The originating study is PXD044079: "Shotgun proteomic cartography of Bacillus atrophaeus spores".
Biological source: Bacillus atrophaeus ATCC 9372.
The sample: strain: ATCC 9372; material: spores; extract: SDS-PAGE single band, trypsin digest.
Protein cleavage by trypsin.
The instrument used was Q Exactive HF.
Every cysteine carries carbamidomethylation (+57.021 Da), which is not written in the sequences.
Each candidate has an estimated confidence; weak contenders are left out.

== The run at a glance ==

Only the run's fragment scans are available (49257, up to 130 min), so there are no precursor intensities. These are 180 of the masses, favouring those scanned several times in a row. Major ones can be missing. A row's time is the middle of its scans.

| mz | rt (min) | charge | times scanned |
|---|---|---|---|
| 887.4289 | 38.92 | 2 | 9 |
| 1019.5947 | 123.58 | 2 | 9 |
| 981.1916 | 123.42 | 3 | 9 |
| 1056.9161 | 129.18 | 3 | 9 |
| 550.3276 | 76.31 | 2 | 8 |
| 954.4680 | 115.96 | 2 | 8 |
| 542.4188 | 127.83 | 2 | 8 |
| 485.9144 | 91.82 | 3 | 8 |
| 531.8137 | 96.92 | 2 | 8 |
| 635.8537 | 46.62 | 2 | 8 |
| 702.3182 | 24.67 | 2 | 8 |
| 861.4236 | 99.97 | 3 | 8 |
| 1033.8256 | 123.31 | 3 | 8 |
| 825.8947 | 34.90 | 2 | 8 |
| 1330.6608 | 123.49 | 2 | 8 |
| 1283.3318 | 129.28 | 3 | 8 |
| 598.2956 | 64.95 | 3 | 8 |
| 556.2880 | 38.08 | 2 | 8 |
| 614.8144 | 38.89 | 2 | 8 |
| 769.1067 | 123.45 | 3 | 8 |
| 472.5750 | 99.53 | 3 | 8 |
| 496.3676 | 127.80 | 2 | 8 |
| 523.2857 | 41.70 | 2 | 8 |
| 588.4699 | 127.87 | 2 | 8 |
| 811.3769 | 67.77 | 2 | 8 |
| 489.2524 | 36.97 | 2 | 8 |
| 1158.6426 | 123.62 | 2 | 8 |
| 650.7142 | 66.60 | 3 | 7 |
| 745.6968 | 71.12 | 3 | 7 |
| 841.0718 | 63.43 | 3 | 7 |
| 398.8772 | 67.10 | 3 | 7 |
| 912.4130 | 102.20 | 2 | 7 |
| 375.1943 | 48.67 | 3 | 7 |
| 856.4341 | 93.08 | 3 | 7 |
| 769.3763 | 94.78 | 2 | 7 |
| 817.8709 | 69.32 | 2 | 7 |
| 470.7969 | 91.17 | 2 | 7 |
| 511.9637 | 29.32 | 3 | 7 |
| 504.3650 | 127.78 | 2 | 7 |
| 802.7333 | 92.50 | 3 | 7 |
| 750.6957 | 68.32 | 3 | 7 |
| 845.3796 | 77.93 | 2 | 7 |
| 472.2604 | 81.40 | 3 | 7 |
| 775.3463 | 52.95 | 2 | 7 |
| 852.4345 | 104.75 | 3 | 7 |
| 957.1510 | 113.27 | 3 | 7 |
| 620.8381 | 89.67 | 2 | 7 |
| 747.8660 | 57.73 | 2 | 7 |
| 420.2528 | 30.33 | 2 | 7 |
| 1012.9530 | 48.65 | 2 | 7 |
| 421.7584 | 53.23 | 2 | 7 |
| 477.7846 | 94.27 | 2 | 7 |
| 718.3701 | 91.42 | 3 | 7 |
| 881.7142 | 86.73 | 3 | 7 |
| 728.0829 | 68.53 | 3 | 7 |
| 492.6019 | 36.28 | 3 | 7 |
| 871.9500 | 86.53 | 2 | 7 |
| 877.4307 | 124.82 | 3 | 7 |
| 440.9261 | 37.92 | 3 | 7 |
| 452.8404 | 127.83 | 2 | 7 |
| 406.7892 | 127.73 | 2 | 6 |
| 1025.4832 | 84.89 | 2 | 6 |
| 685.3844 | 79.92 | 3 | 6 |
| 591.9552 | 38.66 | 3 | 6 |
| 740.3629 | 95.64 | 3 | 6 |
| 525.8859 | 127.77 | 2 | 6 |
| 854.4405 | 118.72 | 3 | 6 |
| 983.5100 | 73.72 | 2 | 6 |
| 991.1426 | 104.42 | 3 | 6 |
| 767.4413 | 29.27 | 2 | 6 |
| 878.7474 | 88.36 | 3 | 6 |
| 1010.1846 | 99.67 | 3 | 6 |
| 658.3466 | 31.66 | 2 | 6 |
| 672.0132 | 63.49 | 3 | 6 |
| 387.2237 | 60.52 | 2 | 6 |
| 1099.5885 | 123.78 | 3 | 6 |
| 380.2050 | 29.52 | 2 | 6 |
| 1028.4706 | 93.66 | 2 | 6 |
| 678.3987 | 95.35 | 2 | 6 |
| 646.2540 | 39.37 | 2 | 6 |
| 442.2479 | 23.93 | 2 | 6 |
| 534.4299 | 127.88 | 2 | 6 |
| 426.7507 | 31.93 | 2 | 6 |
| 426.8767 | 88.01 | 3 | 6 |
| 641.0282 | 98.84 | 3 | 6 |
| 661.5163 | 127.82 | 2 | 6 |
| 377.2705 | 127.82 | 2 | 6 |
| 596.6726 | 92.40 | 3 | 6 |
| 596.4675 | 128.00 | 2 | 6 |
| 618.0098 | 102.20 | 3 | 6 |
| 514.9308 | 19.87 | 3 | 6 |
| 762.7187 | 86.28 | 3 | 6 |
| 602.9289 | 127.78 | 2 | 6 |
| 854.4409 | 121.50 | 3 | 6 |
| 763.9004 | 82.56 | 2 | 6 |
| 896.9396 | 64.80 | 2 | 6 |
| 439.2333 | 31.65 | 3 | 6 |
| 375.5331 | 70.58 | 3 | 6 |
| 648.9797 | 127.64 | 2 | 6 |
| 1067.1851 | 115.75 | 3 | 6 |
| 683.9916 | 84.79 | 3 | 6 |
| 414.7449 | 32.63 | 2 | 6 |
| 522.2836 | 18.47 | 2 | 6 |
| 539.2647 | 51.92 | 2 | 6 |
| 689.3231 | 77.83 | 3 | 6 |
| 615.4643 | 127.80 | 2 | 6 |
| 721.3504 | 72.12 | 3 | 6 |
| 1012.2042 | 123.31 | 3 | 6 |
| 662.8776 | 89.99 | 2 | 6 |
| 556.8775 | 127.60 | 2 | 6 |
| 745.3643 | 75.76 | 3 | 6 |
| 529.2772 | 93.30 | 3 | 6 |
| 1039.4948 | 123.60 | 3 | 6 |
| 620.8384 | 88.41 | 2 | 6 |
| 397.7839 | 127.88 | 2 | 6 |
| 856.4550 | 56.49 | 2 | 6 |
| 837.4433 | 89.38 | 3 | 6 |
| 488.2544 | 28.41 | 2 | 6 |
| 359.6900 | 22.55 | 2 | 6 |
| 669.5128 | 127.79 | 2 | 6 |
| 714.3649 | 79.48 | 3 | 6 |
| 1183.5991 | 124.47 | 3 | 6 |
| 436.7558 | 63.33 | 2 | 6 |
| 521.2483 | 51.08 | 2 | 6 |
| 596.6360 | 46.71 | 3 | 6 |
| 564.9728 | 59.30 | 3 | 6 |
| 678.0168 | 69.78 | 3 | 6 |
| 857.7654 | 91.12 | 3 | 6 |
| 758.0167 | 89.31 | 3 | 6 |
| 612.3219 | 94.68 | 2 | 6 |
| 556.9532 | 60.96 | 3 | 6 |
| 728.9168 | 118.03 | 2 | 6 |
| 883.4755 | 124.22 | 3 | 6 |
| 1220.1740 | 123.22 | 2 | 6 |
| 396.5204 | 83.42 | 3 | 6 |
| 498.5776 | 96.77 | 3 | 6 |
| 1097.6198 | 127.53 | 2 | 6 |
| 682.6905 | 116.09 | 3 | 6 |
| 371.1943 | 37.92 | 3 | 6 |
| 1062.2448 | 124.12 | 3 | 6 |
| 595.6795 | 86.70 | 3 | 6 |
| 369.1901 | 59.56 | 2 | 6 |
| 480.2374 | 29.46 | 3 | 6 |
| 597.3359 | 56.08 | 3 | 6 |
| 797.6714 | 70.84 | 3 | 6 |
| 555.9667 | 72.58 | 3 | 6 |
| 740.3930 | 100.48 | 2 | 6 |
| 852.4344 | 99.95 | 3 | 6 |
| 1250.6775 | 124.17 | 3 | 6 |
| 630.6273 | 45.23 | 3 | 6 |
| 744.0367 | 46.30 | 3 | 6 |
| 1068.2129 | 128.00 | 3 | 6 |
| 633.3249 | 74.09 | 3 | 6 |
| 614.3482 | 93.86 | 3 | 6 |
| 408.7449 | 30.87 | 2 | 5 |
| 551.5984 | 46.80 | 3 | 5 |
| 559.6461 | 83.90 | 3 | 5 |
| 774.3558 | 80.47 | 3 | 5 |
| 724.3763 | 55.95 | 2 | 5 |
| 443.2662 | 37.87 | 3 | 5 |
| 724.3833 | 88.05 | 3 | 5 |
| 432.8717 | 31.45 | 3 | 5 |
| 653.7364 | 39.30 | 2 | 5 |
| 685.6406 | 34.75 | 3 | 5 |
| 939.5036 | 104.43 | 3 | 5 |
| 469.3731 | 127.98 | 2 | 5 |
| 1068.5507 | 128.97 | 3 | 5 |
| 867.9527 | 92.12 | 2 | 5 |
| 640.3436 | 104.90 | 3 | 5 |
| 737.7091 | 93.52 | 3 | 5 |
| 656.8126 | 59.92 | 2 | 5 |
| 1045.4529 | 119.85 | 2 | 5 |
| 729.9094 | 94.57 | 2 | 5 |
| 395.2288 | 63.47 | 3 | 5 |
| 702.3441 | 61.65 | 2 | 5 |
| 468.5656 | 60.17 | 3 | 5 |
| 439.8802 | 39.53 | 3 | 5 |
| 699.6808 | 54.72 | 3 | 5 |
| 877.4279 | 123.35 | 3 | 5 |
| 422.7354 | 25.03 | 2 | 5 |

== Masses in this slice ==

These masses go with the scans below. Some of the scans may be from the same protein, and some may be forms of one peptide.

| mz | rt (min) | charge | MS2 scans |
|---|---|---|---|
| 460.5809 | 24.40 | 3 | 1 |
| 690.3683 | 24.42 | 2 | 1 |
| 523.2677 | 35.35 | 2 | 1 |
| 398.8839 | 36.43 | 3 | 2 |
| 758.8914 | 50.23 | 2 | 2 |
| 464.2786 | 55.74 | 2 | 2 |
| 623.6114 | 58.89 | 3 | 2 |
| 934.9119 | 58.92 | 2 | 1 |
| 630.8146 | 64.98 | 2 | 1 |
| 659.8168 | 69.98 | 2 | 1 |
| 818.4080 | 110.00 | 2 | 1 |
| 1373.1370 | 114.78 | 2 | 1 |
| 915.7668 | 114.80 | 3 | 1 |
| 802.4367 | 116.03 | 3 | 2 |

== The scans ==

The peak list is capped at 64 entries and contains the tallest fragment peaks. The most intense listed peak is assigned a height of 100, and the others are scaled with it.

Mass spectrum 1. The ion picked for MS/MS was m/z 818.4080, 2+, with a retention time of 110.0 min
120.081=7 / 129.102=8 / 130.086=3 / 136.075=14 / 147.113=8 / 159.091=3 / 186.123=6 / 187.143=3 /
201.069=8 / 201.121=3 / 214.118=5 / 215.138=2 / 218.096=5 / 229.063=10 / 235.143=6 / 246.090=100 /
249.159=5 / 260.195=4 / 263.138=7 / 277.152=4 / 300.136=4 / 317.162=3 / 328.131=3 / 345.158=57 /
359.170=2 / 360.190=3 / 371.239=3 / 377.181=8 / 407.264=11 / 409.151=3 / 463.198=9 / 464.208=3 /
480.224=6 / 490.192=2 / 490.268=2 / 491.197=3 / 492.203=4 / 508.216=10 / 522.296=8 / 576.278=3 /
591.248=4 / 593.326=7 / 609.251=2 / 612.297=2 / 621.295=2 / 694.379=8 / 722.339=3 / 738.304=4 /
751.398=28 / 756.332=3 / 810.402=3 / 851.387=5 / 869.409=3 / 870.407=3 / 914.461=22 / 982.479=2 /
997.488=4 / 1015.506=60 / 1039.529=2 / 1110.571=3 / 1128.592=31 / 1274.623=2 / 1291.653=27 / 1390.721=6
Annotated peaks: y1 +K at 147.113, y2 +L at 260.195, y3 +F at 407.264, y4 +D at 522.296, y5 +A at 593.326, y6 +T at 694.379, y7 +G at 751.398, y8 +Y at 914.461, y9 +T at 1015.506, y10 +I at 1128.592, y11 +Y at 1291.653, y12 +V at 1390.721, b2 +MN at 246.090, b3 +V at 345.158, b4 +Y at 508.216, y1-H2O at 129.102, y1-NH3 at 130.086, y9-H2O at 997.488, y10-H2O at 1110.571, y11-NH3 at 1274.623, b2-NH3 at 229.063, b3-NH3 at 328.131, b4-NH3 at 491.197, a2 at 218.096, a3 at 317.162, a4 at 480.224, int NV-CO at 186.123, int IT-CO at 187.143, int NV at 214.118, int IT at 215.138, int VY-CO at 235.143, int YI-CO at 249.159, int VY at 263.138, int YI at 277.152, int NVY at 377.181, int NVYI at 490.268, immonium F at 120.081, immonium Y at 136.075
Match: MNVYITYGTADFLK (prob. 0.99)
Source protein: ABM domain-containing protein (BATR1942_02675, A0ABM5LUL3)

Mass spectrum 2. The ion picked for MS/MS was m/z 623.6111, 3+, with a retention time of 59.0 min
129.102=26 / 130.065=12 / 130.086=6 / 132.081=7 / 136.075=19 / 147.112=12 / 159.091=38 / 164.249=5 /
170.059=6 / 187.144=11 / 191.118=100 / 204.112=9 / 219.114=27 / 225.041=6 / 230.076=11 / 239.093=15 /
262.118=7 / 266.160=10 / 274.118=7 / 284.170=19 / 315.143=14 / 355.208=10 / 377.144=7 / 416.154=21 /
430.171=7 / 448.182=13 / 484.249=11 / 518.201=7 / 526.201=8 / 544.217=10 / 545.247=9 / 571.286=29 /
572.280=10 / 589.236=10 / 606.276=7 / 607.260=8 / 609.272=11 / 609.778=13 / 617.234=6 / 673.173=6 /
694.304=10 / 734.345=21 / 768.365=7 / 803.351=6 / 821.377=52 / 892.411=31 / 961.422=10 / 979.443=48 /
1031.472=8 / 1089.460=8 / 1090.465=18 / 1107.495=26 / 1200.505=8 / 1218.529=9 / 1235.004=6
Annotated peaks: y1 +K at 147.112, y2 +H at 284.170, y3 +A at 355.208, y4 +E at 484.249, y5 +S at 571.286, y6 +Y at 734.345, y7 +S at 821.377, y8 +A at 892.411, y9 +S at 979.443, y10 +Q at 1107.495, b2 +AF at 219.114, b4 +ND at 448.182, y1-H2O at 129.102, y1-NH3 at 130.086, y2-H2O at 266.160, y10-NH3 at 1090.465, y10-H2O^2 at 545.247, y11-NH3 at 1218.529, y11-H2O^2 at 609.272, y11-NH3^2 at 609.778, b3-H2O at 315.143, b4-H2O at 430.171, b5-NH3 at 617.234, a2 at 191.118, int ND at 230.076, int FN at 262.118, int FND at 377.144, int NDW at 416.154, int NDWQ at 544.217, immonium Y at 136.075, immonium W at 159.091
Match: AFNDWQQSASYSEAHK (prob. 0.99)
Source protein: ABM domain-containing protein (BATR1942_02675, A0ABM5LUL3)

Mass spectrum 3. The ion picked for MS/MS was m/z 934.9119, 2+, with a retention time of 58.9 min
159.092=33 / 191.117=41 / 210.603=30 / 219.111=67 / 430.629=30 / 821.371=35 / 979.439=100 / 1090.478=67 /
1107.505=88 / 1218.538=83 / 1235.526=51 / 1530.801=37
Same neutral mass as scan 2, at another charge and at about the same time. Shared peaks include that scan's b2, y7, y9 and y10.
Annotated peaks: y7 at 821.371, y9 +SA at 979.439, y10 +Q at 1107.505, b2 +AF at 219.111, y10-NH3 at 1090.478, y11-NH3 at 1218.538, a2 at 191.117, immonium W at 159.092
Match: AFNDWQQSASYSEAHK (prob. 0.90)
Source protein: ABM domain-containing protein (BATR1942_02675, A0ABM5LUL3)

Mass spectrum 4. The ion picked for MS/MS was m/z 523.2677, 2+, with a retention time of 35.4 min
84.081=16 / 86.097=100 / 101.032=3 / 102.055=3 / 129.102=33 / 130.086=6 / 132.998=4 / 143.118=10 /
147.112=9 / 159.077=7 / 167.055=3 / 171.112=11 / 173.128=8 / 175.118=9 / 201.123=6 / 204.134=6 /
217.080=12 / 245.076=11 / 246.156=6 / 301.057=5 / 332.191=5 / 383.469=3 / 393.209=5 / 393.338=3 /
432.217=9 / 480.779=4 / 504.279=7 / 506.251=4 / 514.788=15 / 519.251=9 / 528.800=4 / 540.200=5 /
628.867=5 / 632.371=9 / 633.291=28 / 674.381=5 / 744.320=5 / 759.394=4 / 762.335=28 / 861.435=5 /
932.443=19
Annotated peaks: y1 +R at 175.118, y2 +A at 246.156, y4 +GE at 432.217, y5 +S at 519.251, y6 +N at 633.291, y7 +E at 762.335, y9 +GI at 932.443, b2 +IG at 171.112, y7-H2O at 744.320, a2 at 143.118, immonium L/I at 86.097, immonium E at 102.055
Match: IGIENSGEAR (prob. 0.99)
Source protein: Putative 3-methyladenine DNA glycosylase (BATR1942_17265, A0ABM5M2I8)

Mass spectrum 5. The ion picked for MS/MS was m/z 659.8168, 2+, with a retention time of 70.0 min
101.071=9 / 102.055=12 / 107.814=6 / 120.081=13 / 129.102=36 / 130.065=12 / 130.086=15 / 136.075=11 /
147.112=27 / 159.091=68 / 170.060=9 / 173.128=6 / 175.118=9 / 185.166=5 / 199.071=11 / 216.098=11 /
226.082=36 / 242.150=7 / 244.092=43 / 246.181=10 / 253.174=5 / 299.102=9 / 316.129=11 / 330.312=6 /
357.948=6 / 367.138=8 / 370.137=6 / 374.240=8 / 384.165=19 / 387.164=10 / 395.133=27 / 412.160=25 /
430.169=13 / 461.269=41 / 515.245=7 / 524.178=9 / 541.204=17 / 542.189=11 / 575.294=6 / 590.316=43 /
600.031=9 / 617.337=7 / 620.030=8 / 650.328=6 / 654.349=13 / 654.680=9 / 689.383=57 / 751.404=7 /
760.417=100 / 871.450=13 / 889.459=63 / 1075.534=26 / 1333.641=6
Annotated peaks: y1 +K at 147.112, y2 +V at 246.181, y3 +Q at 374.240, y4 +S at 461.269, y5 +E at 590.316, y6 +V at 689.383, y7 +A at 760.417, y8 +E at 889.459, y9 +W at 1075.534, b2 +EN at 244.092, b3 +W at 430.169, y1-H2O at 129.102, y1-NH3 at 130.086, y8-H2O at 871.450, b2-H2O at 226.082, b3-H2O at 412.160, b4-H2O at 541.204, b4-NH3 at 542.189, a1 at 102.055, a2 at 216.098, int WE at 316.129, int WEA at 387.164, immonium Q at 101.071, immonium W at 159.091
Match: ENWEAVESQVK (prob. 0.99)
Source protein: Metal-dependent hydrolase (BATR1942_12750, A0ABN3ZE40)

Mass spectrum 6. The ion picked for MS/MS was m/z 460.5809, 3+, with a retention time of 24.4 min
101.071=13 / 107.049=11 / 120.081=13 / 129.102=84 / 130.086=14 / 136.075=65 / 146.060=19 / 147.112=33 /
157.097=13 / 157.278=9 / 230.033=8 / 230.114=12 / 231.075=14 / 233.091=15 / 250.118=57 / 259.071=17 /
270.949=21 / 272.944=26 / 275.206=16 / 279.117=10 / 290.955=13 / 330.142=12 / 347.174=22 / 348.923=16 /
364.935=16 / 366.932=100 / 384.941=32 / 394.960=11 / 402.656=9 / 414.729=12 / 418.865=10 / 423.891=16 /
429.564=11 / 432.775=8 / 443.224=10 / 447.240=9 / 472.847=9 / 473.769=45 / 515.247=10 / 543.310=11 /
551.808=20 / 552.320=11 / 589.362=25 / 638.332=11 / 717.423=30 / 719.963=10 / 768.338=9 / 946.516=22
Annotated peaks: y1 +K at 147.112, y2 +K at 275.206, y5 +SNI at 589.362, y6 +Q at 717.423, y8 +TQ at 946.516, y8^2 at 473.769, y10^2 +GV at 551.808, y1-H2O at 129.102, y1-NH3 at 130.086, y7-NH3^2 at 414.729, a2 at 250.118, int QSN at 330.142, int QSNI at 443.224, immonium Q at 101.071, immonium Y at 136.075
Match: NYGVTQQSNIKK (prob. 0.99)
Source protein: Metal-dependent hydrolase (BATR1942_12750, A0ABN3ZE40)

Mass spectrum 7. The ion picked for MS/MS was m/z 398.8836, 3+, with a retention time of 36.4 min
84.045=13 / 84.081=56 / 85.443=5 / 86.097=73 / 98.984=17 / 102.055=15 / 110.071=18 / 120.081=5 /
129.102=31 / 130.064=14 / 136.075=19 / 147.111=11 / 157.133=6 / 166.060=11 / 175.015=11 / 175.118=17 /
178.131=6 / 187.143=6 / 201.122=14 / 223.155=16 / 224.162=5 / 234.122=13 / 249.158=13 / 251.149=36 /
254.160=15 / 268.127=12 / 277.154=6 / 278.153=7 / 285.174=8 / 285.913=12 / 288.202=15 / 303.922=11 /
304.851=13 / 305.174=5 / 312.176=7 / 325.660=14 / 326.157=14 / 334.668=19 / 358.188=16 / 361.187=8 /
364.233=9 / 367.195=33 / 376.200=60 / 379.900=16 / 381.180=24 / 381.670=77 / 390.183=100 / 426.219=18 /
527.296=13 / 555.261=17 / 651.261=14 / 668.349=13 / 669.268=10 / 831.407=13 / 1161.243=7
Annotated peaks: y1 +R at 175.118, y2 +H at 312.176, y3 +N at 426.219, y4 +E at 555.261, y5 +I at 668.349, y6 +Y at 831.407, y8^3 +HI at 361.187, b2 +LH at 251.149, b3 +I at 364.233, b4 +Y at 527.296, a2 at 223.155, immonium E-H2O at 84.045, immonium L/I at 86.097, immonium E at 102.055, immonium H at 110.071, immonium Y at 136.075
Match: LHIYIENHR (prob. 0.99)
Source protein: YqfC (BATR1942_10990, A0ABM5LZF1)

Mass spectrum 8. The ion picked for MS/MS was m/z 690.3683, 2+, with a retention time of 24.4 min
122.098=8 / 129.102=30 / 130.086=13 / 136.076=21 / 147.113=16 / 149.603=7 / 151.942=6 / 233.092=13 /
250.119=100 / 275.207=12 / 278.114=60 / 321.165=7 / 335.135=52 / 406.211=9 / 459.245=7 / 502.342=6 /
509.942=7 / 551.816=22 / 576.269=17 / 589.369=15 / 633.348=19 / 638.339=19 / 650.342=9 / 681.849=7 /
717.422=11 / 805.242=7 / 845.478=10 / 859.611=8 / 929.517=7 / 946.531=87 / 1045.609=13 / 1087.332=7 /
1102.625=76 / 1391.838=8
The same neutral mass as scan 6, in a different charge state and at about the same time. The peaks in common include that scan's y1, y2, y5, y6, y8 and y10^2.
Annotated peaks: y1 +K at 147.113, y2 +K at 275.207, y4 +NI at 502.342, y5 +S at 589.369, y6 +Q at 717.422, y7 +Q at 845.478, y8 +T at 946.531, y9 +V at 1045.609, y10 +G at 1102.625, y10^2 at 551.816, y11^2 +Y at 633.348, b2 +NY at 278.114, b3 +G at 335.135, y1-H2O at 129.102, y1-NH3 at 130.086, y8-NH3 at 929.517, a2 at 250.119, precursor-NH3^2 at 681.849, immonium Y at 136.076
Match: NYGVTQQSNIKK (prob. 0.99)
Source protein: Metal-dependent hydrolase (BATR1942_12750, A0ABN3ZE40)

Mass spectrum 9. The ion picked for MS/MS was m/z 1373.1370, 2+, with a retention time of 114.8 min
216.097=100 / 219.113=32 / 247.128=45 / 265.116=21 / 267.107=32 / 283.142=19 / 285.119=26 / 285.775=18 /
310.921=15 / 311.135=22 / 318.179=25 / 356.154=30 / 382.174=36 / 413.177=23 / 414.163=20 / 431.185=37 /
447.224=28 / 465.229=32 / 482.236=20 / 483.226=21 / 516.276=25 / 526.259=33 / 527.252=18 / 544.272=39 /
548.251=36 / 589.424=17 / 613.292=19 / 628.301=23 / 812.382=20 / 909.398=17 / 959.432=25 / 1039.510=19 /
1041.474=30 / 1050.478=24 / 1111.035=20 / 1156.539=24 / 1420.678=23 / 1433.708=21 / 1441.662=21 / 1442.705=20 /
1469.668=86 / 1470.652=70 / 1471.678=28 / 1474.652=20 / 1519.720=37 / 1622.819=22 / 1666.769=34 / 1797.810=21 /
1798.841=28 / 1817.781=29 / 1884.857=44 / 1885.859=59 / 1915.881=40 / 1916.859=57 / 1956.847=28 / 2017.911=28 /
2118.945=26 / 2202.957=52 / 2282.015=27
Annotated peaks: y2 +VE at 247.128, y4 +FA at 465.229, y5 +Y at 628.301, y13 at 1519.720, y16 +SMF at 1884.857, b2 +NT at 216.097, b5 +SAG at 431.185, b6 +I at 544.272, b14 at 1469.668, b18 at 1915.881, y4-H2O at 447.224, y7-H2O at 812.382, b3-H2O at 285.119, b4-H2O at 356.154, b5-H2O at 413.177, b5-NH3 at 414.163, b6-H2O at 526.259, b6-NH3 at 527.252, b17-H2O at 1798.841, b20-H2O^2 at 1050.478, a6 at 516.276, a14 at 1441.662, int FA at 219.113, int TY at 265.116, int FAV at 318.179, int YFA at 382.174, int TYFA at 483.226, y16 13C at 1885.859
Match: NTSAGIDTTSMFSRPSYVTTYFAVE (prob. 0.90)
Source protein: ABM domain-containing protein (BATR1942_02675, A0ABM5LUL3)

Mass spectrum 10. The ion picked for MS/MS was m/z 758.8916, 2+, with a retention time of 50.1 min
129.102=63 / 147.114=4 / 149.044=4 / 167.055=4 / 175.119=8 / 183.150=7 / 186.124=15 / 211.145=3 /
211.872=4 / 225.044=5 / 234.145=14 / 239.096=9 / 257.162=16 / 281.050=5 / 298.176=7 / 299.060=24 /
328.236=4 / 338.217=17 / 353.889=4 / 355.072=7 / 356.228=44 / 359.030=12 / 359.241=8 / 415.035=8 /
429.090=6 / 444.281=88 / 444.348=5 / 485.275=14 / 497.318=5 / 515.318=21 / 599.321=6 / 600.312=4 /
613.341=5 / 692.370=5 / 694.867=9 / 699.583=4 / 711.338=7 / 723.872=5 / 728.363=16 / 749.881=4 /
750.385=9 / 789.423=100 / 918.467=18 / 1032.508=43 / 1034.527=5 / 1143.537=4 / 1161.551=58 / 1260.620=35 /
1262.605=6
Annotated peaks: y1 +R at 175.119, y3 +AI at 359.241, y6 +GFE at 692.370, y7 +P at 789.423, y8 +E at 918.467, y9 +N at 1032.508, y10 +E at 1161.551, y11 +V at 1260.620, y12^2 +K at 694.867, b3 +AGK at 257.162, b4 +V at 356.228, b5 +E at 485.275, b6 +N at 599.321, b7 +E at 728.363, y10-H2O at 1143.537, b4-H2O at 338.217, b7-NH3 at 711.338, a4 at 328.236, precursor-H2O^2 at 749.881, precursor-NH3^2 at 750.385, int GK at 186.124
Match: AGKVENEPGFEAIR (prob. 0.99)
Source protein: ABM domain-containing protein (BATR1942_02675, A0ABM5LUL3)

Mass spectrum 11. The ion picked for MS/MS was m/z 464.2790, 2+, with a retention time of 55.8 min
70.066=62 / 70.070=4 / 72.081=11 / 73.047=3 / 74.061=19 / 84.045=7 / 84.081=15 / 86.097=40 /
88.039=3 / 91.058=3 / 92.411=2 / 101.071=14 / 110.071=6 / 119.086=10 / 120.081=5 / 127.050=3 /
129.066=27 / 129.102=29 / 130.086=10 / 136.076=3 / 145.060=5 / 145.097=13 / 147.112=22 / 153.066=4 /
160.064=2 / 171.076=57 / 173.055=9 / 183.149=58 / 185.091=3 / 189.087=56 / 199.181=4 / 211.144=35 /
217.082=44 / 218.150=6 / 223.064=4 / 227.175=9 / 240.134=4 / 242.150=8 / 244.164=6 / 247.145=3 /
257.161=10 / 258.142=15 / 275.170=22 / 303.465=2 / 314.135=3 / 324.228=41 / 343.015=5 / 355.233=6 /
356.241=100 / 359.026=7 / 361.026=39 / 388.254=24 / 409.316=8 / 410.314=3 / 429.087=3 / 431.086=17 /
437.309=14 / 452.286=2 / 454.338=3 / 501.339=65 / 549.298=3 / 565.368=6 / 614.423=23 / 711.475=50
Annotated peaks: y1 +K at 147.112, y2 +Q at 275.170, y3 +I at 388.254, y4 +L at 501.339, y5 +I at 614.423, y6 +P at 711.475, y6^2 at 356.241, b2 +TD at 217.082, b3 +P at 314.135, y1-H2O at 129.102, y1-NH3 at 130.086, y2-H2O at 257.161, y2-NH3 at 258.142, a1 at 74.061, a2 at 189.087, int PI-CO at 183.149, int IL-CO at 199.181, int PI at 211.144, int IL at 227.175, int IQ at 242.150, int PIL at 324.228, int LIQ at 355.233, int PILI at 437.309, int PILIQ at 565.368, immonium P at 70.066, immonium Q-NH3 at 84.045, immonium K-NH3 at 84.081, immonium L/I at 86.097, immonium D at 88.039, immonium Q at 101.071
Match: TDPILIQK (prob. 0.99)
Source protein: Metal-dependent hydrolase (BATR1942_12750, A0ABN3ZE40)

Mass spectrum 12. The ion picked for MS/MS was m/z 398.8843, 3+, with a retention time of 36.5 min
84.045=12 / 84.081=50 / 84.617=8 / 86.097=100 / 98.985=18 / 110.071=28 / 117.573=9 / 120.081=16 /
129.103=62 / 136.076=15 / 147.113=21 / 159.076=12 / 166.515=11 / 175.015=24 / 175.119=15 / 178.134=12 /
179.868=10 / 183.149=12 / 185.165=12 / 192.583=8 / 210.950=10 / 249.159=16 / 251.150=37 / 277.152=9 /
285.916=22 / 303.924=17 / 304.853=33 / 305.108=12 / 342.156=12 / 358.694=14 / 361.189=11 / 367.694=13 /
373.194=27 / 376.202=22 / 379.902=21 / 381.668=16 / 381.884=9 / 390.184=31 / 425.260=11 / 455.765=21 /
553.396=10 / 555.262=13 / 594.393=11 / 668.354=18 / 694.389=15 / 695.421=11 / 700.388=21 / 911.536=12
Same precursor as scan 7 and at about the same time. Shared peaks include scan 7's b2, y1, y4, y5 and y8^3.
Annotated peaks: y1 +R at 175.119, y4 +ENH at 555.262, y5 +I at 668.354, y8^3 +HIY at 361.189, b2 +LH at 251.150, immonium E-H2O at 84.045, immonium L/I at 86.097, immonium H at 110.071, immonium Y at 136.076
Match: LHIYIENHR (prob. 0.95)
Source protein: YqfC (BATR1942_10990, A0ABM5LZF1)

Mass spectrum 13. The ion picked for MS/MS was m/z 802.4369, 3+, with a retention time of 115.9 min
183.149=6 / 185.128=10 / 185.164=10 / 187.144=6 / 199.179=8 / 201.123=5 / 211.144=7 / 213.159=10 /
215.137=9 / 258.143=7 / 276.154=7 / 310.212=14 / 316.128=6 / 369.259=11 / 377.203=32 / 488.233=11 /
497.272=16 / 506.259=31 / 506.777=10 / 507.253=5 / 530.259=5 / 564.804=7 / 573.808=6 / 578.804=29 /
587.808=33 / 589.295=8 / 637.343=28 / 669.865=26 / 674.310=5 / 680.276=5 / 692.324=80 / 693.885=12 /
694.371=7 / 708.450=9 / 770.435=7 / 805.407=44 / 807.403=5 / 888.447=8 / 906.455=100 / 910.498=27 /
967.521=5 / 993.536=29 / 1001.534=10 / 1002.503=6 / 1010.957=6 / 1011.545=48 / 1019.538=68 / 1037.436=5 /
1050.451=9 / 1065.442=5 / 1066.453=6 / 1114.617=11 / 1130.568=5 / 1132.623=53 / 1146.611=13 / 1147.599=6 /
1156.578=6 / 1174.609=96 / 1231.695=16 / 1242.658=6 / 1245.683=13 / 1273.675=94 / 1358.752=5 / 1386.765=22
Annotated peaks: y2 +EK at 276.154, y3 +T at 377.203, y5 +WE at 692.324, y6 +L at 805.407, y7 +T at 906.455, y8 +L at 1019.538, y9 +I at 1132.623, y10 +V at 1231.695, b2 +VL at 213.159, b3 +R at 369.259, b8 at 910.498, b9 +T at 1011.545, b10 +Y at 1174.609, b10^2 at 587.808, b11 +V at 1273.675, b11^2 at 637.343, b12 +I at 1386.765, b12^2 at 693.885, y2-H2O at 258.143, y4-H2O at 488.233, y5-H2O at 674.310, y7-H2O at 888.447, y8-H2O at 1001.534, y8-NH3 at 1002.503, y9-H2O at 1114.617, b9-H2O at 993.536, b9-H2O^2 at 497.272, b10-H2O^2 at 578.804, a2 at 185.164, a10 at 1146.611, a11 at 1245.683, int PI-CO at 183.149, int LT-CO at 187.144, int PI at 211.144, int LT at 215.137, int WE at 316.128, int TLWE at 530.259
Match: VLRPIESDTYVILTLWETEK (prob. 0.99)
Source protein: ABM domain-containing protein (BATR1942_02675, A0ABM5LUL3)

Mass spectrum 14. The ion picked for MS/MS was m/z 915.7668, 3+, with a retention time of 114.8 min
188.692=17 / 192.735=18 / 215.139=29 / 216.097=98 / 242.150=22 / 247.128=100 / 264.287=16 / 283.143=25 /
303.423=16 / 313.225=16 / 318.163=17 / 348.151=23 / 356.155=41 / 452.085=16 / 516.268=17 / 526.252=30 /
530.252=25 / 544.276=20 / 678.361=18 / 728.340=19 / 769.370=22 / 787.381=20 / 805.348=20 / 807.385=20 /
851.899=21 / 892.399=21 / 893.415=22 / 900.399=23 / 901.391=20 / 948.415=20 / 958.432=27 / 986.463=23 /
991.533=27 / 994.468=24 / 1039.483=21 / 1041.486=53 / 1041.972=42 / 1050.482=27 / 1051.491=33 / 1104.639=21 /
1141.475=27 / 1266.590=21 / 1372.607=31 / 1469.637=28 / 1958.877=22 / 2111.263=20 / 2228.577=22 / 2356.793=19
Same neutral mass as scan 9, at another charge and at about the same time. The peaks in common include scan 9's b2, b6, b14 and y2.
Annotated peaks: y2 +VE at 247.128, y3 +A at 318.163, b2 +NT at 216.097, b6 at 544.276, b10 at 948.415, b14 at 1469.637, b18^2 at 958.432, b4-H2O at 356.155, b6-H2O at 526.252, b17-NH3^2 at 900.399, b20-H2O^2 at 1050.482, int AGI at 242.150, int PSY at 348.151
Match: NTSAGIDTTSMFSRPSYVTTYFAVE (prob. 0.90)
Source protein: ABM domain-containing protein (BATR1942_02675, A0ABM5LUL3)

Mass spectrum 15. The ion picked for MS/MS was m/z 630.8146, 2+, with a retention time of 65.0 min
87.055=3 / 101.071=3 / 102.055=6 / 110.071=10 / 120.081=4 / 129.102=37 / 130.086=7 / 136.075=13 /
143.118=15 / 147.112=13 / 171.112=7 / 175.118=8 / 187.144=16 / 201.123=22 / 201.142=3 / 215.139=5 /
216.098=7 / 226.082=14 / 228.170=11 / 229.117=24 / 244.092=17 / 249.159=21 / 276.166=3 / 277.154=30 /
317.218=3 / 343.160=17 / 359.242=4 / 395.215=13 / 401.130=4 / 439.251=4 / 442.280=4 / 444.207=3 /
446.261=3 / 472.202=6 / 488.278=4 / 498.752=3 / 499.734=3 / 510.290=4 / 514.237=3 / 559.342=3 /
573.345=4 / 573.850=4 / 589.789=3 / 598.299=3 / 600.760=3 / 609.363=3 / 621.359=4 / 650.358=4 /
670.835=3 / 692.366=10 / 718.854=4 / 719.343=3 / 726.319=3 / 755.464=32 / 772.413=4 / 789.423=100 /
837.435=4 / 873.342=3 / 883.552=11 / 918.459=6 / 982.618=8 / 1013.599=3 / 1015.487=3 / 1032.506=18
Relative to scan 10, the neutral mass is about 256.15 Da lighter. Shared peaks include scan 10's y1, y3, y6, y7, y8 and y9. Moved by the same mass: that scan's b5 to 229.117 (b2 here), b6 to 343.160 (b3 here), b7 to 472.202 (b4 here).
Annotated peaks: y1 +R at 175.118, y3 +AI at 359.242, y4 +E at 488.278, y6 +GF at 692.366, y7 +P at 789.423, y7^2 at 395.215, y8 +E at 918.459, y9 +N at 1032.506, b2 +VE at 229.117, b3 +N at 343.160, b4 +E at 472.202, y9-NH3 at 1015.487, a2 at 201.123, a4 at 444.207, immonium N at 87.055, immonium E at 102.055, immonium F at 120.081
Match: VENEPGFEAIR (prob. 0.99)
Source protein: ABM domain-containing protein (BATR1942_02675, A0ABM5LUL3)

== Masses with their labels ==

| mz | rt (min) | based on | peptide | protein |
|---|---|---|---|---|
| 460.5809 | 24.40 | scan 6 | NYGVTQQSNIKK | Metal-dependent hydrolase (A0ABN3ZE40) |
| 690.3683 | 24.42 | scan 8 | NYGVTQQSNIKK | Metal-dependent hydrolase (A0ABN3ZE40) |
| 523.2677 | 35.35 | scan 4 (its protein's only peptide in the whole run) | IGIENSGEAR | Putative 3-methyladenine DNA glycosylase (A0ABM5M2I8) (rests on one peptide) |
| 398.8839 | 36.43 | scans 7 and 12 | LHIYIENHR | YqfC (A0ABM5LZF1) |
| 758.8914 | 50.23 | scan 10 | AGKVENEPGFEAIR | ABM domain-containing protein (A0ABM5LUL3) |
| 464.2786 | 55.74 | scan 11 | TDPILIQK | Metal-dependent hydrolase (A0ABN3ZE40) |
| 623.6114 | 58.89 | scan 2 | AFNDWQQSASYSEAHK | ABM domain-containing protein (A0ABM5LUL3) |
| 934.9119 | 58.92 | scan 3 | AFNDWQQSASYSEAHK | ABM domain-containing protein (A0ABM5LUL3) |
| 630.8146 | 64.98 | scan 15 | VENEPGFEAIR | ABM domain-containing protein (A0ABM5LUL3) |
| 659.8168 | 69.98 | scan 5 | ENWEAVESQVK | Metal-dependent hydrolase (A0ABN3ZE40) |
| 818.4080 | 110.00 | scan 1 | MNVYITYGTADFLK | ABM domain-containing protein (A0ABM5LUL3) |
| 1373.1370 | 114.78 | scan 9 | NTSAGIDTTSMFSRPSYVTTYFAVE | ABM domain-containing protein (A0ABM5LUL3) |
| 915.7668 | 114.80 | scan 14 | NTSAGIDTTSMFSRPSYVTTYFAVE | ABM domain-containing protein (A0ABM5LUL3) |
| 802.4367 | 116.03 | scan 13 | VLRPIESDTYVILTLWETEK | ABM domain-containing protein (A0ABM5LUL3) |

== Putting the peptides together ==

- Scans 1, 2, 3, 9, 10, 13, 14 and 15: 6 peptides of ABM domain-containing protein (BATR1942_02675, A0ABM5LUL3). These scans cover residues 1-14, 90-139 and 142-166 of its 166 residues.
- Scans 5, 6, 8 and 11: 3 peptides of Metal-dependent hydrolase (BATR1942_12750, A0ABN3ZE40). These scans cover residues 51-58, 81-92 and 161-171 of its 281 residues.